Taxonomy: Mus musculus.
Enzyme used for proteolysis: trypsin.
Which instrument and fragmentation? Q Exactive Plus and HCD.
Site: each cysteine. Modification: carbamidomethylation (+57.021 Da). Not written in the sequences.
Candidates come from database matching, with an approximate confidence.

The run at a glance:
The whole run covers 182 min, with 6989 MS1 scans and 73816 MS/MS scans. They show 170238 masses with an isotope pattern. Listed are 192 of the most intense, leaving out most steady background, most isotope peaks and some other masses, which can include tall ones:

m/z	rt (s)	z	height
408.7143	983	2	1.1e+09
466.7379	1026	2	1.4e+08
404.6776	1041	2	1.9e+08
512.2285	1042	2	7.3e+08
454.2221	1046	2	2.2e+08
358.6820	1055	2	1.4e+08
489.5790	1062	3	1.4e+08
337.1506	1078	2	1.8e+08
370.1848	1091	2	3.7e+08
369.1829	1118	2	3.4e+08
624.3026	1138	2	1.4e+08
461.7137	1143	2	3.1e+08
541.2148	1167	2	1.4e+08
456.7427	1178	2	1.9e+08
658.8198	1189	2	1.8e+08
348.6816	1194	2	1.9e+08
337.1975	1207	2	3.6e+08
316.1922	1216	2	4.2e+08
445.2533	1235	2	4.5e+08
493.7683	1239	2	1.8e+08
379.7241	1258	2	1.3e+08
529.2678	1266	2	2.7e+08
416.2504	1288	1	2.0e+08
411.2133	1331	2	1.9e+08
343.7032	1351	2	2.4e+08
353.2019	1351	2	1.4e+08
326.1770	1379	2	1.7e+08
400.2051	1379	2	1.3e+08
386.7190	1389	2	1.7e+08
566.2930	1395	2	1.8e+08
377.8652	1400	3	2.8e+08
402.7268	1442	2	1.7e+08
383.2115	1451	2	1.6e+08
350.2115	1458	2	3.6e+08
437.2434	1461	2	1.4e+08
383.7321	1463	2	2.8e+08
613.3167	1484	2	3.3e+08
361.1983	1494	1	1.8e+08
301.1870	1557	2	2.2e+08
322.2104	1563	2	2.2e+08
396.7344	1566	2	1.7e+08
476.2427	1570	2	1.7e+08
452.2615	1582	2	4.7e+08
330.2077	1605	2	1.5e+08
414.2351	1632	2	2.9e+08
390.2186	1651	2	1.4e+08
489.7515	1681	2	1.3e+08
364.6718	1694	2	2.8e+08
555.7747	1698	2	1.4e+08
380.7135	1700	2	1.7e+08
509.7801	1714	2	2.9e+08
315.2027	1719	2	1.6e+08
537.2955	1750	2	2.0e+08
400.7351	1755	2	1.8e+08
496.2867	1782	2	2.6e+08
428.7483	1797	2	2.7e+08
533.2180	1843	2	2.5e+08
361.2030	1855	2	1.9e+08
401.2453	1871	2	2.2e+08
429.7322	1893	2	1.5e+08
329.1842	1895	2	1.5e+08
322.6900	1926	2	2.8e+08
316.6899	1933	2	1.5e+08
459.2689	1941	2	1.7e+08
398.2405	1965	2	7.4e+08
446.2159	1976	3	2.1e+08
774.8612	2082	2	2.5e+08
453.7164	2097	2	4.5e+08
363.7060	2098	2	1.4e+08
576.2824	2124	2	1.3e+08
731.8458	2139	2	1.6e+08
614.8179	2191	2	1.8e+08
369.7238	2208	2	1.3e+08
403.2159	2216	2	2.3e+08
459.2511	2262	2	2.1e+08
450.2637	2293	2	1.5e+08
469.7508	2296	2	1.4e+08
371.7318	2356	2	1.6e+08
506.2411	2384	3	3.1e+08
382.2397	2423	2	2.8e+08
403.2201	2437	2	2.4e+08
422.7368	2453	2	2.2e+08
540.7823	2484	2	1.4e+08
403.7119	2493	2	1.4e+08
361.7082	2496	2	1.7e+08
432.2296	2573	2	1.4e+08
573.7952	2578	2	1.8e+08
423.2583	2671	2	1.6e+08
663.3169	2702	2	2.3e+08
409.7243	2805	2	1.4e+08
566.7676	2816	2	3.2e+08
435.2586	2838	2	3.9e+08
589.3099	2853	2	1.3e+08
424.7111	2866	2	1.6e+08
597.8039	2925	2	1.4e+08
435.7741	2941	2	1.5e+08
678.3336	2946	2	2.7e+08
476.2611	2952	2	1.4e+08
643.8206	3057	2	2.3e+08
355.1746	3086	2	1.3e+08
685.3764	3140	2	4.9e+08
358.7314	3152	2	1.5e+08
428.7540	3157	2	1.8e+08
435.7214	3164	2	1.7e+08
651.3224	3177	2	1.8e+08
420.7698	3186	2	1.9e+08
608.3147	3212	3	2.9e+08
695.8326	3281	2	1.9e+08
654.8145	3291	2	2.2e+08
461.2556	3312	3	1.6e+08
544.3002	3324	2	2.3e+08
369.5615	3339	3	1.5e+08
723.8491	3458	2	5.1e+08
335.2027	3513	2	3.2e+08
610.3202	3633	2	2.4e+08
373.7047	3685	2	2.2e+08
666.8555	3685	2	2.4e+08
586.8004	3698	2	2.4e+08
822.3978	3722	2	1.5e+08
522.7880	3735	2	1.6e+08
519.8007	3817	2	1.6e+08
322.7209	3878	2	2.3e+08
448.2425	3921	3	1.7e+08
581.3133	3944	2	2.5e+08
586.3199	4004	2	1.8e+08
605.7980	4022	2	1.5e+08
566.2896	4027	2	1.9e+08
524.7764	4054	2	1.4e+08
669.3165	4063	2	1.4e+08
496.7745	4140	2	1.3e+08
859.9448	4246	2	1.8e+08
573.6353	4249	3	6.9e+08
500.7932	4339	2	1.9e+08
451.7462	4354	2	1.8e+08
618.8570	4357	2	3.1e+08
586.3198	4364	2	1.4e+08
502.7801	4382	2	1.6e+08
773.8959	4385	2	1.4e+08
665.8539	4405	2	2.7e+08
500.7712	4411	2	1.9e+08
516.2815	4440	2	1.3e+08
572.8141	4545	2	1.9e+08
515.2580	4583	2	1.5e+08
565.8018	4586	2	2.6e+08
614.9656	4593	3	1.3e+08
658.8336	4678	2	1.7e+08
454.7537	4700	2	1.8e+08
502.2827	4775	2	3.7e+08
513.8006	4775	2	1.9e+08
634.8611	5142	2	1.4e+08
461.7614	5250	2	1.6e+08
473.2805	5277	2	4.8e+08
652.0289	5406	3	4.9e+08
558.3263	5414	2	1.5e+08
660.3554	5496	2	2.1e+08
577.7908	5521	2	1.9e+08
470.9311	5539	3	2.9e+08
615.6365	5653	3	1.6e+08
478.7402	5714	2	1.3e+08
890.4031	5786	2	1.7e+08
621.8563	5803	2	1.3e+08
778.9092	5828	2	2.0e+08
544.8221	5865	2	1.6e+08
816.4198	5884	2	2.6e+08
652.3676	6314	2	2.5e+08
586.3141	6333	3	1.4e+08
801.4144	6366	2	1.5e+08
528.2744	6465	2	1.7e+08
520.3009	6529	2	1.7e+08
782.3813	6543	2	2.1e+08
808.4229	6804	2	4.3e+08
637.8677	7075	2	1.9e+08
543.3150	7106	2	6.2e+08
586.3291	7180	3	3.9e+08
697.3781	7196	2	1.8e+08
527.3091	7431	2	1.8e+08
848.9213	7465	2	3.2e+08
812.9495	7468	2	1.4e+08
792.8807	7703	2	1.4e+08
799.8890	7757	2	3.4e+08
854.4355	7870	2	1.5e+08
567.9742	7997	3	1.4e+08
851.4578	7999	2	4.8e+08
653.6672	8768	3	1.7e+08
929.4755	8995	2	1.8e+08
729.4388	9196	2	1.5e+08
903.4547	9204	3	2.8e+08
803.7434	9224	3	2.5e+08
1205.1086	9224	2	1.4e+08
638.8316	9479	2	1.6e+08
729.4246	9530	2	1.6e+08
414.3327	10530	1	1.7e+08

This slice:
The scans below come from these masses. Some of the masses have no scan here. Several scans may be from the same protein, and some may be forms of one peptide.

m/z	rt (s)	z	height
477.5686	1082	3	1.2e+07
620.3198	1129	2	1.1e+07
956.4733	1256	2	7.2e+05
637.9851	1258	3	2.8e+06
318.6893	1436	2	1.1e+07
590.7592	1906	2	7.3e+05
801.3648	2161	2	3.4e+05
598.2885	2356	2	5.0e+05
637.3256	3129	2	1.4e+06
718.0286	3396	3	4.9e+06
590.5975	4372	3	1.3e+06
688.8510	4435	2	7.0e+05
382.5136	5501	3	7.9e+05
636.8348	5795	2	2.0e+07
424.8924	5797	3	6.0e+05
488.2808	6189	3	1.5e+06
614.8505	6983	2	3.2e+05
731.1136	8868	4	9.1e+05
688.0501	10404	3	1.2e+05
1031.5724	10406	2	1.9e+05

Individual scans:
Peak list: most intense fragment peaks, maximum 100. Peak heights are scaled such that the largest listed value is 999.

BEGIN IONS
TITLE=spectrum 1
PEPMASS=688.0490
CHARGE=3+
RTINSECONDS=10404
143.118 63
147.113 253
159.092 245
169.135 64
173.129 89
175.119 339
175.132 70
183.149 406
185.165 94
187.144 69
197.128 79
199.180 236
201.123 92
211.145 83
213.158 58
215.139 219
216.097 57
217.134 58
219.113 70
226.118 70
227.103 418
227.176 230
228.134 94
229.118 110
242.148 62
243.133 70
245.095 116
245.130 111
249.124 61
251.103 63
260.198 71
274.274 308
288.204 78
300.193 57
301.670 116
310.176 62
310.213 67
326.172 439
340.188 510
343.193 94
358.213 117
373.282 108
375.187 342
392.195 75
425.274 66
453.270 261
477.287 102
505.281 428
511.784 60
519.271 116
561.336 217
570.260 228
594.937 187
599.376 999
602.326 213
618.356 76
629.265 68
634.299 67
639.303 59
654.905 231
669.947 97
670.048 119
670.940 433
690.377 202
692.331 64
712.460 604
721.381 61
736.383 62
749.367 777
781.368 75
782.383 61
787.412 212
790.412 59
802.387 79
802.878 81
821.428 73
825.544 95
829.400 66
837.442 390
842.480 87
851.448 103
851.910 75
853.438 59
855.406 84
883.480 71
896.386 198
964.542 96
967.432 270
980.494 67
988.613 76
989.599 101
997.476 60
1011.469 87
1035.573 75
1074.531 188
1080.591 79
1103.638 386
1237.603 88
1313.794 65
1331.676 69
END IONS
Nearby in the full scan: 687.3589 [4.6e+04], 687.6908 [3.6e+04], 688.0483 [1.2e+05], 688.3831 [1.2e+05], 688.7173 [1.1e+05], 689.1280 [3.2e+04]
Peak labels:
m/z 147.113: y1
m/z 260.198: y2
m/z 373.282: y3
m/z 187.144: y3(2+)
m/z 599.376: y5
m/z 300.193: y5(2+)
m/z 712.460: y6
m/z 825.544: y7
m/z 988.613: y8
m/z 1103.638: y9
m/z 245.130: b2
m/z 392.195: b3
m/z 505.281: b4
m/z 602.326: b5
m/z 749.367: b6
m/z 1074.531: b9
m/z 1237.603: b10
m/z 217.134: a2
m/z 477.287: a4
m/z 326.172: int PLD
m/z 340.188: int LPE
m/z 358.213: int PFI
m/z 453.270: int ILPE
m/z 570.260: int PM(ox)PLD
Candidate: FPFIPM(ox)PLDYILPELLK
Confidence in the match: firm, 99%
Protein: Branched-chain alpha-ketoacid dehydrogenase kinase (Bckdk, O55028)

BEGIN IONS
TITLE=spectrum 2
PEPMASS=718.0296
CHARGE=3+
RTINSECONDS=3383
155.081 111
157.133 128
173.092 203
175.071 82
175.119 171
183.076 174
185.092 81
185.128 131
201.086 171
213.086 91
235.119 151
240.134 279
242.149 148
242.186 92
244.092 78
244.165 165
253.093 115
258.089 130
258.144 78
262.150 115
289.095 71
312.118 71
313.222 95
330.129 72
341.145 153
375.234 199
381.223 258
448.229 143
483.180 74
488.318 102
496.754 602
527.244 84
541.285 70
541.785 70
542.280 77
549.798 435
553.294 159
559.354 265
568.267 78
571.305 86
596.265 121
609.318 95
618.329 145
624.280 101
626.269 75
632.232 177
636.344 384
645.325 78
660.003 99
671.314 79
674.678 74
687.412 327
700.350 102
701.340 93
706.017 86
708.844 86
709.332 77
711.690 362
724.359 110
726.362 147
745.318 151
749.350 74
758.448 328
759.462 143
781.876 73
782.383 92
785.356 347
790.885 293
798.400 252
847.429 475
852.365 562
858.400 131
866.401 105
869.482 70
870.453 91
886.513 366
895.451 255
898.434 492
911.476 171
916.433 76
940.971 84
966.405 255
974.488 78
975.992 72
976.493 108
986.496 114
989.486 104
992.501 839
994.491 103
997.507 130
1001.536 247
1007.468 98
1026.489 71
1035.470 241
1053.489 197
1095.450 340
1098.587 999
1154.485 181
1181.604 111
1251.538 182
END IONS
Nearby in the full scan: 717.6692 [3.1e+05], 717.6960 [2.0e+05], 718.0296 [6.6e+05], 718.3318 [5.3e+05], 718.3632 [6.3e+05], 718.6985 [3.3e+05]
Peak labels:
m/z 175.119: y1
m/z 262.150: y2
m/z 375.234: y3
m/z 488.318: y4
m/z 559.354: y5
m/z 687.412: y6
m/z 758.448: y7
m/z 886.513: y8
m/z 1001.536: y9
m/z 1098.587: y10
m/z 549.798: y10(2+)
m/z 618.329: y11(2+)
m/z 726.362: y13(2+)
m/z 790.885: y14(2+)
m/z 847.429: y15(2+)
m/z 911.476: y16(2+)
m/z 975.992: y17(2+)
m/z 674.678: y18(3+)
m/z 201.086: b2
m/z 330.129: b3
m/z 571.305: b5
m/z 700.350: b6
m/z 916.433: b8
m/z 1053.489: b9
m/z 527.244: b9(2+)
m/z 869.482: y8-17
m/z 541.285: y10-17(2+)
m/z 609.318: y11-18(2+)
m/z 781.876: y14-18(2+)
m/z 183.076: b2-18
m/z 312.118: b3-18
m/z 553.294: b5-18
m/z 1035.470: b9-18
m/z 624.280: b11-18(2+)
m/z 173.092: a2
m/z 711.690: parent-18(3+)
m/z 157.133: int AI-28
m/z 185.092: int PD-28
m/z 185.128: int AI
m/z 213.086: int PD
m/z 235.119: int HP
m/z 240.134: int EK-18
m/z 242.186: int KL
m/z 244.092: int DQ
m/z 258.144: int EK
m/z 341.145: int PDQ
m/z 483.180: int ESEH
m/z 541.785: y10-17(2+) 13C
m/z 782.383: y14-18(2+) 13C
m/z 976.493: y17(2+) 13C
Candidate: EAEKLESEHPDQAQAILSR via the M+1 peak
Confidence in the match: good, 90%
Protein: Spectrin beta chain, non-erythrocytic 1 (Sptbn1, Q62261)

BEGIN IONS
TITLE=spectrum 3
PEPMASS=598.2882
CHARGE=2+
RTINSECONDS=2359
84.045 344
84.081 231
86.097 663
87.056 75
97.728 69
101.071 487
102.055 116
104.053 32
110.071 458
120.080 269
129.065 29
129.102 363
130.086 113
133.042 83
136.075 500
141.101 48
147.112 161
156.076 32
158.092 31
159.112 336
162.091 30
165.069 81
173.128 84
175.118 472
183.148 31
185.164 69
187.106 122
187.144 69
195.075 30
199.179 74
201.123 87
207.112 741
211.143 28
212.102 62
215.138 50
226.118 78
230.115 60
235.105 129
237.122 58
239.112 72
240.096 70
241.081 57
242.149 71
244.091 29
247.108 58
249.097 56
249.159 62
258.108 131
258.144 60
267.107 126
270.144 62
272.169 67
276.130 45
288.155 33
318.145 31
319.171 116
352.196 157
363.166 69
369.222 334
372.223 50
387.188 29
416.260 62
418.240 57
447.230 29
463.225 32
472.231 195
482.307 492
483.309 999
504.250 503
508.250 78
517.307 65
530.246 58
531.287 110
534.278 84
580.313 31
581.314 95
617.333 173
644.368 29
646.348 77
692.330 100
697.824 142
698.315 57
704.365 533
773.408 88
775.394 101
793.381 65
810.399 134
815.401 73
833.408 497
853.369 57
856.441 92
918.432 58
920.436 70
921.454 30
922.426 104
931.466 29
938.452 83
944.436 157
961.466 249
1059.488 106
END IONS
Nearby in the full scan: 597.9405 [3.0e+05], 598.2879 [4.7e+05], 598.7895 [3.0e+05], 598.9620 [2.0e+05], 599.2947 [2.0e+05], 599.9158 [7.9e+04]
Peak labels:
m/z 175.118: y1
m/z 319.171: y3
m/z 447.230: y4
m/z 504.250: y5
m/z 617.333: y6
m/z 704.365: y7
m/z 833.408: y8
m/z 961.466: y9
m/z 235.105: b2
m/z 363.166: b3
m/z 158.092: y1-17
m/z 815.401: y8-18
m/z 944.436: y9-17
m/z 472.231: y9-18(2+)
m/z 207.112: a2
m/z 258.144: int SLG
m/z 387.188: int ESLG
m/z 84.045: Imm-E-18
m/z 86.097: Imm-L/I
m/z 101.071: Imm-Q
m/z 102.055: Imm-E
m/z 120.080: Imm-F
Candidate: SFQESLGQGSR
Confidence in the match: firm, 99%
Protein: Prickle-like protein 2 (Prickle2, Q80Y24)

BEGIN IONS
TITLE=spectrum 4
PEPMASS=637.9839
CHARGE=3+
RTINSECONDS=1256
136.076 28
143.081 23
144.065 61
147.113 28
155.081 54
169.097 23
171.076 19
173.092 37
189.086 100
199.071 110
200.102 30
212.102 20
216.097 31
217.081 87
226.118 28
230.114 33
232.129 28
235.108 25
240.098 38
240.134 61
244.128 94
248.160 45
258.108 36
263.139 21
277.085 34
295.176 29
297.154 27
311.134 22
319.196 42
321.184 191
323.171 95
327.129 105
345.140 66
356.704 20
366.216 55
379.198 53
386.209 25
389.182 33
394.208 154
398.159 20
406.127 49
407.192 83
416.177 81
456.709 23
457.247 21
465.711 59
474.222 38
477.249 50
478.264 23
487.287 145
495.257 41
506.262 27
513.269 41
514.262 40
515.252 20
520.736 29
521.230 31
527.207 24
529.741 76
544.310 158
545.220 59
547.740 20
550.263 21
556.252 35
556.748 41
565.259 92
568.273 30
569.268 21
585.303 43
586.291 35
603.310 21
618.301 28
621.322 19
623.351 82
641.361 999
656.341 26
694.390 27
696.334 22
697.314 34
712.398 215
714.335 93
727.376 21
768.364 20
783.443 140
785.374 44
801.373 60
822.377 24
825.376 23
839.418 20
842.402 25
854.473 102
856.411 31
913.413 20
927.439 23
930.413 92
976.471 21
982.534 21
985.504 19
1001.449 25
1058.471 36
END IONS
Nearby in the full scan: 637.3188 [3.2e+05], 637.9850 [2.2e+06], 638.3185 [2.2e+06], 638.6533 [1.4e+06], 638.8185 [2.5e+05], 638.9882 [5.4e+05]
Peak labels:
m/z 147.113: y1
m/z 248.160: y2
m/z 319.196: y3
m/z 487.287: y5
m/z 544.310: y6
m/z 641.361: y7
m/z 321.184: y7(2+)
m/z 712.398: y8
m/z 356.704: y8(2+)
m/z 783.443: y9
m/z 854.473: y10
m/z 982.534: y11
m/z 217.081: b2
m/z 345.140: b3
m/z 416.177: b4
m/z 545.220: b5
m/z 801.373: b7
m/z 930.413: b8
m/z 465.711: b8(2+)
m/z 1058.471: b9
m/z 529.741: b9(2+)
m/z 565.259: b10(2+)
m/z 623.351: y7-18
m/z 694.390: y8-18
m/z 199.071: b2-18
m/z 327.129: b3-18
m/z 527.207: b5-18
m/z 456.709: b8-18(2+)
m/z 520.736: b9-18(2+)
m/z 521.230: b9-17(2+)
m/z 556.252: b10-18(2+)
m/z 556.748: b10-17(2+)
m/z 189.086: a2
m/z 143.081: int AA
m/z 155.081: int PG
m/z 169.097: int AP
m/z 173.092: int AT
m/z 200.102: int QA
m/z 212.102: int TQ-18
m/z 226.118: int APG
m/z 230.114: int TQ
m/z 240.098: int QE-18
m/z 240.134: int AAP
m/z 244.128: int AAT
m/z 258.108: int QE
m/z 297.154: int AAPG
m/z 323.171: int APGP
m/z 394.208: int PGPAA
m/z 495.257: int PGPAAT
m/z 514.262: int KQEQ
Candidate: DTQAEKQEQAAAPGPAATK
Confidence in the match: firm, 99%
Protein: Cell cycle exit and neuronal differentiation protein 1 (Cend1, Q9JKC6)

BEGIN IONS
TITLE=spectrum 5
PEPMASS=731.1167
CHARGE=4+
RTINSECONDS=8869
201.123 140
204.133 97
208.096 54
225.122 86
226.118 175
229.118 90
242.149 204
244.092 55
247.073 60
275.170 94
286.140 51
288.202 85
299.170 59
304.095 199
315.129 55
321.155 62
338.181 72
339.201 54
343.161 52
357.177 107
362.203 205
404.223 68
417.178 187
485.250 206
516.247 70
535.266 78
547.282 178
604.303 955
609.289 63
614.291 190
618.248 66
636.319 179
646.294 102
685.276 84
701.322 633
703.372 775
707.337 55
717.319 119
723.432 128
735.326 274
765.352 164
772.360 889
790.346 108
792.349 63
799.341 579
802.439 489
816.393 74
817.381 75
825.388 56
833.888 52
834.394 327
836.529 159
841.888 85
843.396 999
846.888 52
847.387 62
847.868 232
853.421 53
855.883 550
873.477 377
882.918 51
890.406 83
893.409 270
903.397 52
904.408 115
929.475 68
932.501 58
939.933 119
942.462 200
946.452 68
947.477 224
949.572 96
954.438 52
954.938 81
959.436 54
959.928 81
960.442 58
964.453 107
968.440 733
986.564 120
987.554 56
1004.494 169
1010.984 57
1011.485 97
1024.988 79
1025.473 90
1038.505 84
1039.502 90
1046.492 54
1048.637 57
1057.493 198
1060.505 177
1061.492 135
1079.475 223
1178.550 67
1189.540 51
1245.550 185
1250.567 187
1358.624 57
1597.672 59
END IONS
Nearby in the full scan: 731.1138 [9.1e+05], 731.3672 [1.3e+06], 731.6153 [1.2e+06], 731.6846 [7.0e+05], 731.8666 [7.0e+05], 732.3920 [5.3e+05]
Peak labels:
m/z 204.133: y2
m/z 275.170: y3
m/z 362.203: y4
m/z 547.282: y6
m/z 604.303: y7
m/z 703.372: y8
m/z 802.439: y9
m/z 873.477: y10
m/z 986.564: y11
m/z 853.421: y17(2+)
m/z 1038.505: y21(2+)
m/z 242.149: b2
m/z 357.177: b3
m/z 1597.672: b15
m/z 225.122: b2-17
m/z 299.170: int IGQ
m/z 315.129: int QDA
m/z 339.201: int LPQ
Candidate: LQDAFSAIGQNADLDLPQIAVVGGQSAGK, carrying a potassium ion in place of a proton (+37.956 Da) at an undetermined site
Confidence in the match: good, 90%
Protein: Dynamin-1 (Dnm1, P39053)

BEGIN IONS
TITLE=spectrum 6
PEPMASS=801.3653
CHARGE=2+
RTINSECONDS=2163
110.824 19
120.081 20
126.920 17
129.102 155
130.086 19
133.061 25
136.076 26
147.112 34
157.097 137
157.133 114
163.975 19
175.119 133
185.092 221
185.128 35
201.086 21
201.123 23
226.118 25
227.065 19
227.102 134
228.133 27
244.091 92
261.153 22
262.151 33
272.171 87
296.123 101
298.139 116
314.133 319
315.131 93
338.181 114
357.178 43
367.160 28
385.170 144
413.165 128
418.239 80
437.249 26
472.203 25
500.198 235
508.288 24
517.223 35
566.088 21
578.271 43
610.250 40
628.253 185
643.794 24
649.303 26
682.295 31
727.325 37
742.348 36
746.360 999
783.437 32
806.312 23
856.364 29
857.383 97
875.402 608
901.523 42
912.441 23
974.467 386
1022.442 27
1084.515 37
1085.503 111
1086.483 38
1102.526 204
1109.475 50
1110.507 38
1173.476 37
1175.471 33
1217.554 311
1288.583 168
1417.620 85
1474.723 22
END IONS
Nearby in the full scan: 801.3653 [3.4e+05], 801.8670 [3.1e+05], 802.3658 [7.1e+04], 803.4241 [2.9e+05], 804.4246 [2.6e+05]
Peak labels:
m/z 175.119: y1
m/z 262.151: y2
m/z 418.239: y4
m/z 578.271: y5
m/z 649.303: y6
m/z 746.360: y7
m/z 875.402: y8
m/z 974.467: y9
m/z 1102.526: y10
m/z 1217.554: y11
m/z 1288.583: y12
m/z 1417.620: y13
m/z 185.092: b2
m/z 314.133: b3
m/z 385.170: b4
m/z 500.198: b5
m/z 628.253: b6
m/z 727.325: b7
m/z 856.364: b8
m/z 857.383: y8-18
m/z 1084.515: y10-18
m/z 1085.503: y10-17
m/z 296.123: b3-18
m/z 367.160: b4-18
m/z 610.250: b6-18
m/z 157.097: a2
m/z 357.178: a4
m/z 472.203: a5
m/z 201.086: int EA
m/z 227.102: int PE
m/z 228.133: int QV
m/z 244.091: int DQ
m/z 298.139: int PEA
m/z 315.131: int ADQ
m/z 413.165: int PEAD
Candidate: SPEADQVEPACGVSR
Confidence in the match: firm, 99%
Protein: Protein FAM110B (Fam110b, Q8C739)
Probable second peptide in the scan: ALDQSDNDM(ox)SAVYR, 2+, precursor 800.85. Ions: b2 185.128, y2 338.181, y3 437.249, y4 508.288, y6 742.348, y10 1173.476

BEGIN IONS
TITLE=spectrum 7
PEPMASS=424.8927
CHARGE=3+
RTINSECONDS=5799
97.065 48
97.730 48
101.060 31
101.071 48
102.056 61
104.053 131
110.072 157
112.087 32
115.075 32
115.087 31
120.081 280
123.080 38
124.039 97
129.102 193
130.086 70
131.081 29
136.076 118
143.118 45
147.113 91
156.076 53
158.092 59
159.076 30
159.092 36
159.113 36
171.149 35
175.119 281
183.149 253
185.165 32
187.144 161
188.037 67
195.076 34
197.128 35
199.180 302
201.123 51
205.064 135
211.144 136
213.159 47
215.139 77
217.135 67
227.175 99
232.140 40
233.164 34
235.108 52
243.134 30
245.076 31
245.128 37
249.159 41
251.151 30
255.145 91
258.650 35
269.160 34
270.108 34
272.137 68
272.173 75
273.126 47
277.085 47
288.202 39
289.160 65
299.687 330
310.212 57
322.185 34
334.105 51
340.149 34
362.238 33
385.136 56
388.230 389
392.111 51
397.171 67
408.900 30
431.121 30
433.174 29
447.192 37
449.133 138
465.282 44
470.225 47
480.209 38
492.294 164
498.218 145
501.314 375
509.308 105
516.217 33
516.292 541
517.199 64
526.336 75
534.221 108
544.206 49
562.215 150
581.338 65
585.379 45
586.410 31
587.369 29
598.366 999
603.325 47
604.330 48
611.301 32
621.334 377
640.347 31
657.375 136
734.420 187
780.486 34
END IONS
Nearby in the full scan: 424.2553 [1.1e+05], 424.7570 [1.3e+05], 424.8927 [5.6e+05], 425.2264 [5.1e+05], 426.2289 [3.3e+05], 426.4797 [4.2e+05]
Peak labels:
m/z 175.119: y1
m/z 289.160: y2
m/z 388.230: y3
m/z 501.314: y4
m/z 598.366: y5
m/z 299.687: y5(2+)
m/z 205.064: b2
m/z 334.105: b3
m/z 449.133: b4
m/z 562.215: b5
m/z 158.092: y1-17
m/z 272.137: y2-17
m/z 581.338: y5-17
m/z 270.108: b3-64
m/z 385.136: b4-64
m/z 431.121: b4-18
m/z 498.218: b5-64
m/z 544.206: b5-18
m/z 611.301: b6-64
m/z 534.221: a5
m/z 310.212: int PLV
m/z 392.111: int M(ox)ED
m/z 102.056: Imm-E
m/z 104.053: Imm-M
m/z 112.087: Imm-R-17
Candidate: GM(ox)EDLIPLVNR
Confidence in the match: firm, 99%
Protein: Dynamin-1 (Dnm1, P39053)

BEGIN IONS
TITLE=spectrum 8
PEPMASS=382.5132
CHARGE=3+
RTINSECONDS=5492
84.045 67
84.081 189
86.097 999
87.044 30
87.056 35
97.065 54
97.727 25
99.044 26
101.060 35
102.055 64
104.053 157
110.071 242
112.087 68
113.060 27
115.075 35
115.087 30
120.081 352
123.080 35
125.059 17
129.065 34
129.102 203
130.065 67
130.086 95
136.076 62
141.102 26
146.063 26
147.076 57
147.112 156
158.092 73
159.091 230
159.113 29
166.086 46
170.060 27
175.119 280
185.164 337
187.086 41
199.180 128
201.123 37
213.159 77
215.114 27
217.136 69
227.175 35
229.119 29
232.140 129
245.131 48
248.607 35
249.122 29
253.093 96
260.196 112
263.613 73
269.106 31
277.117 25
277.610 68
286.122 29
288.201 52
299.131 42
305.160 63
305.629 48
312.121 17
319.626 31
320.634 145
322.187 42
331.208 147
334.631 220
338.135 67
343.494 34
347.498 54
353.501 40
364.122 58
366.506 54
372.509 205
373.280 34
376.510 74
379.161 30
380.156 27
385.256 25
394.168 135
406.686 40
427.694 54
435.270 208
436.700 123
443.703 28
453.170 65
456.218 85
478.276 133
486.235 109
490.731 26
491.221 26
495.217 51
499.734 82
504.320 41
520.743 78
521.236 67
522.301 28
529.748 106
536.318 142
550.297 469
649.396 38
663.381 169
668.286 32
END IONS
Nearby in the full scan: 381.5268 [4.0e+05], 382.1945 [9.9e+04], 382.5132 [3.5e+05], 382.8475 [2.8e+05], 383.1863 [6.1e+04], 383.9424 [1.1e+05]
Peak labels:
m/z 175.119: y1
m/z 232.140: y2
m/z 331.208: y3
m/z 478.276: y4
m/z 380.156: y6(2+)
m/z 436.700: y7(2+)
m/z 486.235: y8(2+)
m/z 529.748: y9(2+)
m/z 353.501: y9(3+)
m/z 158.092: y1-17
m/z 215.114: y2-17
m/z 427.694: y7-18(2+)
m/z 520.743: y9-18(2+)
m/z 521.236: y9-17(2+)
m/z 147.076: a2
m/z 376.510: parent-18(3+)
m/z 86.097: Imm-L/I
m/z 87.056: Imm-N
m/z 112.087: Imm-R-17
m/z 120.081: Imm-F
Candidate: SSVLENFVGR plus a calcium ion in place of two protons (+37.947 Da), site not determined
Confidence in the match: good, 90%
Protein: Dynamin-1 (Dnm1, P39053) (or a close relative)

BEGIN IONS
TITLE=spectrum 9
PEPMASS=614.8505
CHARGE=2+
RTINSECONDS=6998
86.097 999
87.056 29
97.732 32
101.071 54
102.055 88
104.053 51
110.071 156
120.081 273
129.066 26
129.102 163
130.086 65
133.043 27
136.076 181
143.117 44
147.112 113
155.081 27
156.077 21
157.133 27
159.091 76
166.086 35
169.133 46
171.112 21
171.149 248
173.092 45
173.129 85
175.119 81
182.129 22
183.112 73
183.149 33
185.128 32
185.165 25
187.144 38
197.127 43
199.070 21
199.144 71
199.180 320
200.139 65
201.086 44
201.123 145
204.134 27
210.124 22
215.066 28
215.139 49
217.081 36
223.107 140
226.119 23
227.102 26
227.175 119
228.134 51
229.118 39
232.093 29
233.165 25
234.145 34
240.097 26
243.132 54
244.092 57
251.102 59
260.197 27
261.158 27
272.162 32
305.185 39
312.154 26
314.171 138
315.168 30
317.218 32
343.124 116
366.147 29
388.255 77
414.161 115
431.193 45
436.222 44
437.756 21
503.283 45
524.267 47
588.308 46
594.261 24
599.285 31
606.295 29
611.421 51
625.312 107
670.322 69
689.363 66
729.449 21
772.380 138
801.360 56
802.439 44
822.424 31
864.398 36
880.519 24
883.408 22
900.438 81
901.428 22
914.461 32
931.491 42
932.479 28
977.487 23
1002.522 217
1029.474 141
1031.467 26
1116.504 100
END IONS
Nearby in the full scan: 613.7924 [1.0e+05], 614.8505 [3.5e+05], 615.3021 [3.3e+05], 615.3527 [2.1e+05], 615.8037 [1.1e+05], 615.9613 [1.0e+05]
Peak labels:
m/z 147.112: y1
m/z 260.197: y2
m/z 317.218: y3
m/z 388.255: y4
m/z 503.283: y5
m/z 689.363: y6
m/z 802.439: y7
m/z 931.491: y8
m/z 1002.522: y9
m/z 227.175: b2
m/z 129.102: y1-18
m/z 130.086: y1-17
m/z 914.461: y8-17
m/z 199.180: a2
m/z 244.092: int DAG
m/z 314.171: int IAE
m/z 86.097: Imm-L/I
m/z 102.055: Imm-E
m/z 159.091: Imm-W
Candidate: IIAELWDAGIK
Confidence in the match: firm, 99%
Protein: Histidine--tRNA ligase, mitochondrial (Hars2, Q99KK9)

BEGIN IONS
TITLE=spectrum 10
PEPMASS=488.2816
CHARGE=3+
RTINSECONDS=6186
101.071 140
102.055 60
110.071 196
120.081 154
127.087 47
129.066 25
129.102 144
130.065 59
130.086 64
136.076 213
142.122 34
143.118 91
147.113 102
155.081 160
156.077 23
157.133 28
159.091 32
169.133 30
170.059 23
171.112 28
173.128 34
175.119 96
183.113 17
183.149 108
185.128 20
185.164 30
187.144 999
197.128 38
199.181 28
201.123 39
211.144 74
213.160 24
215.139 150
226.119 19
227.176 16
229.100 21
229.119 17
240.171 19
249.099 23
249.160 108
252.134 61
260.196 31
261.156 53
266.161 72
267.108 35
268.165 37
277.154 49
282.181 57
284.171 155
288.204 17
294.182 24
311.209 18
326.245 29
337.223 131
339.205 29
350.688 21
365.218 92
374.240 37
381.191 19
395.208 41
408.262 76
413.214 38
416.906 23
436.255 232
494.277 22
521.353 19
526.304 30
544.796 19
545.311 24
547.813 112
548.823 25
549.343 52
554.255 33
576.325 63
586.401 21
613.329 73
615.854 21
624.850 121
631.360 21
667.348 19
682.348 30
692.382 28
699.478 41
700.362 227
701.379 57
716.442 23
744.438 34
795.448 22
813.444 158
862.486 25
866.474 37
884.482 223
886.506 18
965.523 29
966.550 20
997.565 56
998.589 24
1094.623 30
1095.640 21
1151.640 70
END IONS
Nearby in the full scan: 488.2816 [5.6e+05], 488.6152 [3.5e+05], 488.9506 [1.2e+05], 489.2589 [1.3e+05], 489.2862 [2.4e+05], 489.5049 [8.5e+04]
Peak labels:
m/z 147.113: y1
m/z 284.171: y2
m/z 413.214: y3
m/z 613.329: y5
m/z 700.362: y6
m/z 350.688: y6(2+)
m/z 813.444: y7
m/z 884.482: y8
m/z 997.565: y9
m/z 1094.623: y10
m/z 547.813: y10(2+)
m/z 1151.640: y11
m/z 576.325: y11(2+)
m/z 624.850: y12(2+)
m/z 215.139: b2
m/z 129.102: y1-18
m/z 130.086: y1-17
m/z 266.161: y2-18
m/z 395.208: y3-18
m/z 682.348: y6-18
m/z 866.474: y8-18
m/z 197.128: b2-18
m/z 294.182: b3-18
m/z 187.144: a2
m/z 127.087: int PG-28
m/z 155.081: int PG
m/z 157.133: int LA-28
m/z 173.128: int LS-28
m/z 183.113: int LS-18
m/z 183.149: int LP-28
m/z 185.128: int LA
m/z 201.123: int LS
m/z 211.144: int LP
m/z 249.099: int EH-18
m/z 252.134: int PGP
m/z 267.108: int EH
m/z 268.165: int LPG
m/z 282.181: int PLA
m/z 339.205: int GPLA
m/z 365.218: int LPGP
m/z 436.255: int PGPLA
m/z 102.055: Imm-E
m/z 110.071: Imm-H
Candidate: TLPGPLALSSLEHK
Confidence in the match: firm, 99%
Protein: Calmodulin-regulated spectrin-associated protein 3 (Camsap3, Q80VC9)

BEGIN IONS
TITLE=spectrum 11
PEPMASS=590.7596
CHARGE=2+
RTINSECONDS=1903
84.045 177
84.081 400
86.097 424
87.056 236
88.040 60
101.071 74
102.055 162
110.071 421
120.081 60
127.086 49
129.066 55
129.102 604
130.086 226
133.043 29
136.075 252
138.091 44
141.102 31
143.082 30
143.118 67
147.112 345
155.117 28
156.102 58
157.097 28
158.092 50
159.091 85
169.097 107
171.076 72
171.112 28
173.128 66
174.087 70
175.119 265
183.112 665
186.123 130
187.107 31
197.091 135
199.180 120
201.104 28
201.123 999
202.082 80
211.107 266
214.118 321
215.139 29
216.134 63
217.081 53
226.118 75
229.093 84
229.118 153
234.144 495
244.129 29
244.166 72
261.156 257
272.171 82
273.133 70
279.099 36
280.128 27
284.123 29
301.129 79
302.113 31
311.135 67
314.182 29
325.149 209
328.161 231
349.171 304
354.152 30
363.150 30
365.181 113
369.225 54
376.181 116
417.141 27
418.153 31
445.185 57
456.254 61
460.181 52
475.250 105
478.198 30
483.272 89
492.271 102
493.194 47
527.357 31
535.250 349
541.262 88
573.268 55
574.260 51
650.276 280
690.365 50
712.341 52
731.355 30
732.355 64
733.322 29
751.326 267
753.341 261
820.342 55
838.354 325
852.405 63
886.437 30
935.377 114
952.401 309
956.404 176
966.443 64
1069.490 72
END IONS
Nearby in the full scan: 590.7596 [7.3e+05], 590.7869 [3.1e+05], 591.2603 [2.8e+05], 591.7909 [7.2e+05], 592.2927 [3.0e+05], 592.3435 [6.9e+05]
Peak labels:
m/z 147.112: y1
m/z 234.144: y2
m/z 349.171: y3
m/z 535.250: y4
m/z 650.276: y5
m/z 751.326: y6
m/z 838.354: y7
m/z 952.401: y8
m/z 229.118: b2
m/z 129.102: y1-18
m/z 130.086: y1-17
m/z 216.134: y2-18
m/z 820.342: y7-18
m/z 935.377: y8-17
m/z 211.107: b2-18
m/z 325.149: b3-18
m/z 102.055: a1
m/z 201.123: a2
m/z 417.141: int DWD
m/z 418.153: int NSTD
m/z 84.045: Imm-E-18
m/z 84.081: Imm-K-17
m/z 87.056: Imm-N
m/z 88.040: Imm-D
m/z 159.091: Imm-W
Candidate: EVNSTDWDSK
Confidence in the match: firm, 99%
Protein: Charged multivesicular body protein 7 (Chmp7, Q8R1T1)

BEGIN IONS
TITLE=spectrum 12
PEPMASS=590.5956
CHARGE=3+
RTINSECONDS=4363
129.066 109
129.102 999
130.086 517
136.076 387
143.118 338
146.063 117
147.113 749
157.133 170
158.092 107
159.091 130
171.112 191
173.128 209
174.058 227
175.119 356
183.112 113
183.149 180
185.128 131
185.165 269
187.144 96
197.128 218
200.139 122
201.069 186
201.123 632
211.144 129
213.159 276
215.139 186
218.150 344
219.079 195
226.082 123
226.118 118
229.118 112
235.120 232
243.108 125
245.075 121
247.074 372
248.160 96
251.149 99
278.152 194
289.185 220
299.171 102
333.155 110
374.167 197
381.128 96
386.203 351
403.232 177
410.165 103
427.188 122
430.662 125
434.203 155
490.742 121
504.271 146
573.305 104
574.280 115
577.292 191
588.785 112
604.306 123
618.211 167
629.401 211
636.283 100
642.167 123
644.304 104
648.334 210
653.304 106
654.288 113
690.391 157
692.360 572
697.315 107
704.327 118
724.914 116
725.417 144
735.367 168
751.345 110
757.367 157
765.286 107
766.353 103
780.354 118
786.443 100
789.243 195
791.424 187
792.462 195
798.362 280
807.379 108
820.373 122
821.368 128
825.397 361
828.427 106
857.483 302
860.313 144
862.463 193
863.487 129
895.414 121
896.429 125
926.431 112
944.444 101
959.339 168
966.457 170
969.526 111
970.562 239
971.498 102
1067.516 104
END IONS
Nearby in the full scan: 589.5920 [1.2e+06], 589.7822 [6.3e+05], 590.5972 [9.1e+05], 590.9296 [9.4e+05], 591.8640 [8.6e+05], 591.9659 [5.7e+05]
Peak labels: no assignments
Candidate: no reliable match

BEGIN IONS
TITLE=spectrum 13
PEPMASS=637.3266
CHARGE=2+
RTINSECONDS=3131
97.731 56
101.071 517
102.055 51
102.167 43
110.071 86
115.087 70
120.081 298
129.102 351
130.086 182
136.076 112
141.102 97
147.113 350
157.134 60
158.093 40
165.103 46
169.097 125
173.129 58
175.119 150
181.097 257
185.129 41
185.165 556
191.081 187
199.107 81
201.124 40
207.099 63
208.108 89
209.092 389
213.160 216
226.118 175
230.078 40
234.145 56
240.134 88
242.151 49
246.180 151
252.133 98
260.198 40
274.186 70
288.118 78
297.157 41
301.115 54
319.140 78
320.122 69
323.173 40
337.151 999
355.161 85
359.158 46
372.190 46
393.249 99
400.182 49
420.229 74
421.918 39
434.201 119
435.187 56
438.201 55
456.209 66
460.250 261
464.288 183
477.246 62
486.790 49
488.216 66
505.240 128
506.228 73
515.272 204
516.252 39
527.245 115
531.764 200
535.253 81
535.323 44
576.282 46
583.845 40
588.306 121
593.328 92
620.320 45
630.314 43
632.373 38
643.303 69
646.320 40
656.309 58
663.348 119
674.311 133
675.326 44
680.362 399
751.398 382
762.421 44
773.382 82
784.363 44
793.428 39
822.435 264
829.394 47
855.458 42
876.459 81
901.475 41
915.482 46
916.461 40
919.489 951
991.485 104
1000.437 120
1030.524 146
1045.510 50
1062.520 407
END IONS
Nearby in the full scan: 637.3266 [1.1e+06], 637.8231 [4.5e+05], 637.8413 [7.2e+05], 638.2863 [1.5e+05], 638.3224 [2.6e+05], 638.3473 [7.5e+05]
Peak labels:
m/z 147.113: y1
m/z 246.180: y2
m/z 393.249: y3
m/z 464.288: y4
m/z 593.328: y5
m/z 680.362: y6
m/z 751.398: y7
m/z 822.435: y8
m/z 919.489: y9
m/z 460.250: y9(2+)
m/z 355.161: b3
m/z 129.102: y1-18
m/z 130.086: y1-17
m/z 901.475: y9-18
m/z 1030.524: y10-17
m/z 515.272: y10-18(2+)
m/z 209.092: b2-18
m/z 337.151: b3-18
m/z 434.201: b4-18
m/z 435.187: b4-17
m/z 505.240: b5-18
m/z 506.228: b5-17
m/z 576.282: b6-18
m/z 102.055: a1
m/z 199.107: a2
m/z 141.102: int PA-28
m/z 169.097: int PA
m/z 226.118: int PQ
m/z 240.134: int PAA
m/z 288.118: int ASE
m/z 297.157: int QPA
m/z 323.173: int PQP
m/z 359.158: int AASE
m/z 456.209: int PAASE
m/z 527.245: int PAASEA
m/z 101.071: Imm-Q
m/z 120.081: Imm-F
Candidate: EPQPAASEAFVK
Confidence in the match: firm, 99%
Protein: Galectin (Gm49486, E9QAC6)
Probable second peptide in the scan: VIADNVKDWSK, 2+, precursor 637.84. Ions: b2 213.160, y2 234.145, y4 535.253, y5 663.348, b8 855.458, y7 876.459, y8 991.485, y9 1062.520

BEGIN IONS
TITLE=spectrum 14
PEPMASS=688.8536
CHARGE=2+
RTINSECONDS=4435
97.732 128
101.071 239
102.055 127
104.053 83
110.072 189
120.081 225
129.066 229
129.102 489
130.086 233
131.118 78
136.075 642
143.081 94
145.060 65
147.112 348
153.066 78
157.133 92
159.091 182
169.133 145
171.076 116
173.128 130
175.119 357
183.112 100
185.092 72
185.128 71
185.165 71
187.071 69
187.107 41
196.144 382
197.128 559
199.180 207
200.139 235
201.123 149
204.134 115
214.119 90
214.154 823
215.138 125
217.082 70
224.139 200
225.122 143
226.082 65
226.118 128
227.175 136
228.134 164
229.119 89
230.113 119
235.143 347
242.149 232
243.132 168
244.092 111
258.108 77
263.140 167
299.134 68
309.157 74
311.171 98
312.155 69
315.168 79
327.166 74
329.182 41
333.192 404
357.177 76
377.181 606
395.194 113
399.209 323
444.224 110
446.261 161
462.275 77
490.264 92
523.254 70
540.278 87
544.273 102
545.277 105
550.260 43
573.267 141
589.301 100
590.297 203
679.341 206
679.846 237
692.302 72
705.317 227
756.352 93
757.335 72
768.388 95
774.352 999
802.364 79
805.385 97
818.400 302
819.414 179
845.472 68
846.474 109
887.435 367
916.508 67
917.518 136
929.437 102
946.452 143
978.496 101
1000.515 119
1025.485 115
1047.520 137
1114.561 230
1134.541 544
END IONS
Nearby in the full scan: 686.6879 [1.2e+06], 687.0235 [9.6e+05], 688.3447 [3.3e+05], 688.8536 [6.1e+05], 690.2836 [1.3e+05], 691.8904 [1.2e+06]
Peak labels:
m/z 147.112: y1
m/z 333.192: y2
m/z 590.297: y4
m/z 705.317: y5
m/z 818.400: y6
m/z 946.452: y7
m/z 1134.541: y9
m/z 242.149: b2
m/z 329.182: b3
m/z 129.102: y1-18
m/z 130.086: y1-17
m/z 444.224: y3-18
m/z 573.267: y4-17
m/z 929.437: y7-17
m/z 224.139: b2-18
m/z 225.122: b2-17
m/z 311.171: b3-18
m/z 312.155: b3-17
m/z 540.278: b5-18
m/z 768.388: b7-18
m/z 1025.485: b9-18
m/z 101.071: a1
m/z 214.154: a2
m/z 679.341: parent-18(2+)
m/z 357.177: int QLD
m/z 102.055: Imm-E
m/z 159.091: Imm-W
m/z 679.846: parent-18(2+) 13C
Candidate: QISTQLDQEWK via the M+1 peak
Confidence in the match: good, 90%
Probable second peptide in the scan: YVNILPYDHSR, 2+, precursor 688.85. Ions: y1 175.119, b2 263.140, b3 377.181, y3 399.209, b4 490.264, y6 774.352, y7 887.435, b8 978.496, y8 1000.515, y9 1114.561

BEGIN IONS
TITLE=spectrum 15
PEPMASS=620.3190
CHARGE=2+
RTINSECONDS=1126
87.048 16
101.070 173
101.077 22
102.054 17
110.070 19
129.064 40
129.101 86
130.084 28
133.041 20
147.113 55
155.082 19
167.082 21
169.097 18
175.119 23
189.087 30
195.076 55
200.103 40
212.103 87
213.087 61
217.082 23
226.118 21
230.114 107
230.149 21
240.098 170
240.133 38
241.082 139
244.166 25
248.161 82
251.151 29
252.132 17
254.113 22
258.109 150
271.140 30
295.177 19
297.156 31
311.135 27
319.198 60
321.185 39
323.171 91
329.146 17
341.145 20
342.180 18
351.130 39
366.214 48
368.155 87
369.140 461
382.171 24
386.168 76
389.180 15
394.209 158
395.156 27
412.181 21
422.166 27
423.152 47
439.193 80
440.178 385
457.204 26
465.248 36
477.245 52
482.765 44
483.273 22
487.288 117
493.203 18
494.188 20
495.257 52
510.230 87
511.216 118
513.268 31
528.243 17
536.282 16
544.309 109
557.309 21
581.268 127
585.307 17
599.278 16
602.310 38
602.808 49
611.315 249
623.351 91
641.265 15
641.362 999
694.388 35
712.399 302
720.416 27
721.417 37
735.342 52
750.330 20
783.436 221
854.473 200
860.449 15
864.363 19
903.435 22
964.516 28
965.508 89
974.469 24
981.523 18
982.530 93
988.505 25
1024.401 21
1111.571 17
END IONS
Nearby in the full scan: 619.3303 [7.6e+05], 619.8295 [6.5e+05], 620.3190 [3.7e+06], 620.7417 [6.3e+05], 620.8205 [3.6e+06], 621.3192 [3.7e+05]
Relative to scan 4, this peptide measures about 672.31 Da lighter. Shared peaks include scan 4's y5, y6, y7, y7(2+), y8, y9, y10 and y11. Moved by the same mass: scan 4's b8 to 258.109 (b2 here), b9 to 386.168 (b3 here).
Peak labels:
m/z 147.113: y1
m/z 248.161: y2
m/z 319.198: y3
m/z 487.288: y5
m/z 544.309: y6
m/z 641.362: y7
m/z 321.185: y7(2+)
m/z 712.399: y8
m/z 783.436: y9
m/z 854.473: y10
m/z 982.530: y11
m/z 1111.571: y12
m/z 258.109: b2
m/z 386.168: b3
m/z 457.204: b4
m/z 528.243: b5
m/z 599.278: b6
m/z 129.101: y1-18
m/z 130.084: y1-17
m/z 230.149: y2-18
m/z 623.351: y7-18
m/z 694.388: y8-18
m/z 964.516: y11-18
m/z 965.508: y11-17
m/z 482.765: y11-18(2+)
m/z 240.098: b2-18
m/z 241.082: b2-17
m/z 368.155: b3-18
m/z 369.140: b3-17
m/z 439.193: b4-18
m/z 440.178: b4-17
m/z 510.230: b5-18
m/z 511.216: b5-17
m/z 581.268: b6-18
m/z 735.342: b8-18
m/z 903.435: b10-18
m/z 974.469: b11-18
m/z 101.070: a1
m/z 230.114: a2
m/z 611.315: parent-18(2+)
m/z 155.082: int PG
m/z 169.097: int AP
m/z 200.103: int QA
m/z 226.118: int APG
m/z 240.133: int AAP
m/z 252.132: int PGP
m/z 271.140: int QAA
m/z 297.156: int AAPG
m/z 311.135: int EQA-18
m/z 323.171: int APGP
m/z 329.146: int EQA
m/z 342.180: int QAAA
m/z 394.209: int PGPAA
m/z 495.257: int PGPAAT
m/z 102.054: Imm-E
Candidate: QEQAAAPGPAATK
Confidence in the match: firm, 99%
Protein: Cell cycle exit and neuronal differentiation protein 1 (Cend1, Q9JKC6)

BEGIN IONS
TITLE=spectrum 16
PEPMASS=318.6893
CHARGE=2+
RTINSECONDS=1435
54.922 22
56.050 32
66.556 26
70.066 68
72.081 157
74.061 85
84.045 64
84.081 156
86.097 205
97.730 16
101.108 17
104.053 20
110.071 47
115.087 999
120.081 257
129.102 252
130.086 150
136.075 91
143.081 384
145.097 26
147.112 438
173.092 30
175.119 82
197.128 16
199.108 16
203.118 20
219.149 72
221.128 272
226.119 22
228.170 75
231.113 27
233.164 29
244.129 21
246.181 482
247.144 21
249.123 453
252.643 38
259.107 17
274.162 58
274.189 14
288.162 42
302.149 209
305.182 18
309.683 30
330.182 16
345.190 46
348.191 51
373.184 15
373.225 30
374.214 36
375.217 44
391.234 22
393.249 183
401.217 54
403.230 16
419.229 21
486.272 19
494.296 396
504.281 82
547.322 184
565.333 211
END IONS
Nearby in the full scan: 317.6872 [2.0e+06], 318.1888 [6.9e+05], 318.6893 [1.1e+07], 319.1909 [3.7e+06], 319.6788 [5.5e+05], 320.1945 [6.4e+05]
Peak labels: no assignments
Candidate: no peptide assigned

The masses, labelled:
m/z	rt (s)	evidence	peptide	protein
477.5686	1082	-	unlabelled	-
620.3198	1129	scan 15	QEQAAAPGPAATK	Cend1
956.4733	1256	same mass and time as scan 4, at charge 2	DTQAEKQEQAAAPGPAATK	Cend1
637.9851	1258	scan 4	DTQAEKQEQAAAPGPAATK	Cend1
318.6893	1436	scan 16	unlabelled	-
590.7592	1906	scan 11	EVNSTDWDSK	Chmp7
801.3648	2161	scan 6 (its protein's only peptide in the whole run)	SPEADQVEPACGVSR	Fam110b (rests on one peptide)
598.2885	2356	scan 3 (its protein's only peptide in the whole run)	SFQESLGQGSR	Prickle2 (rests on one peptide)
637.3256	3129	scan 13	EPQPAASEAFVK	Galectin (E9QAC6)
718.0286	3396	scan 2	EAEKLESEHPDQAQAILSR via the M+1 peak	Sptbn1
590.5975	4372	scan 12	unlabelled	-
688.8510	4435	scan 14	QISTQLDQEWK via the M+1 peak	-
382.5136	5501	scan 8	SSVLENFVGR with a calcium ion in place of two protons (+37.947 Da); the site is not settled	Dnm1 (or a close relative)
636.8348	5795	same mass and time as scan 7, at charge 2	GM(ox)EDLIPLVNR	Dnm1
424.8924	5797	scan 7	GM(ox)EDLIPLVNR	Dnm1
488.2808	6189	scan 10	TLPGPLALSSLEHK	Camsap3
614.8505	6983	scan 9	IIAELWDAGIK	Hars2
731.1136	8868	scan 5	LQDAFSAIGQNADLDLPQIAVVGGQSAGK and a potassium ion in place of a proton (+37.956 Da), position not fixed by the fragments	Dnm1
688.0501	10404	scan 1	FPFIPM(ox)PLDYILPELLK	Bckdk
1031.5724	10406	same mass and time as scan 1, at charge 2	FPFIPM(ox)PLDYILPELLK	Bckdk

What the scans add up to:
- Scans 4 and 15: 2 peptides of Cell cycle exit and neuronal differentiation protein 1 (Cend1, Q9JKC6). These scans cover residues 43-61 of its 149 residues.
- Scans 5, 7 and 8: 3 peptides of Dynamin-1 (Dnm1, P39053). These scans cover residues 5-54 of its 867 residues. 1 of the peptides could also come from a close relative.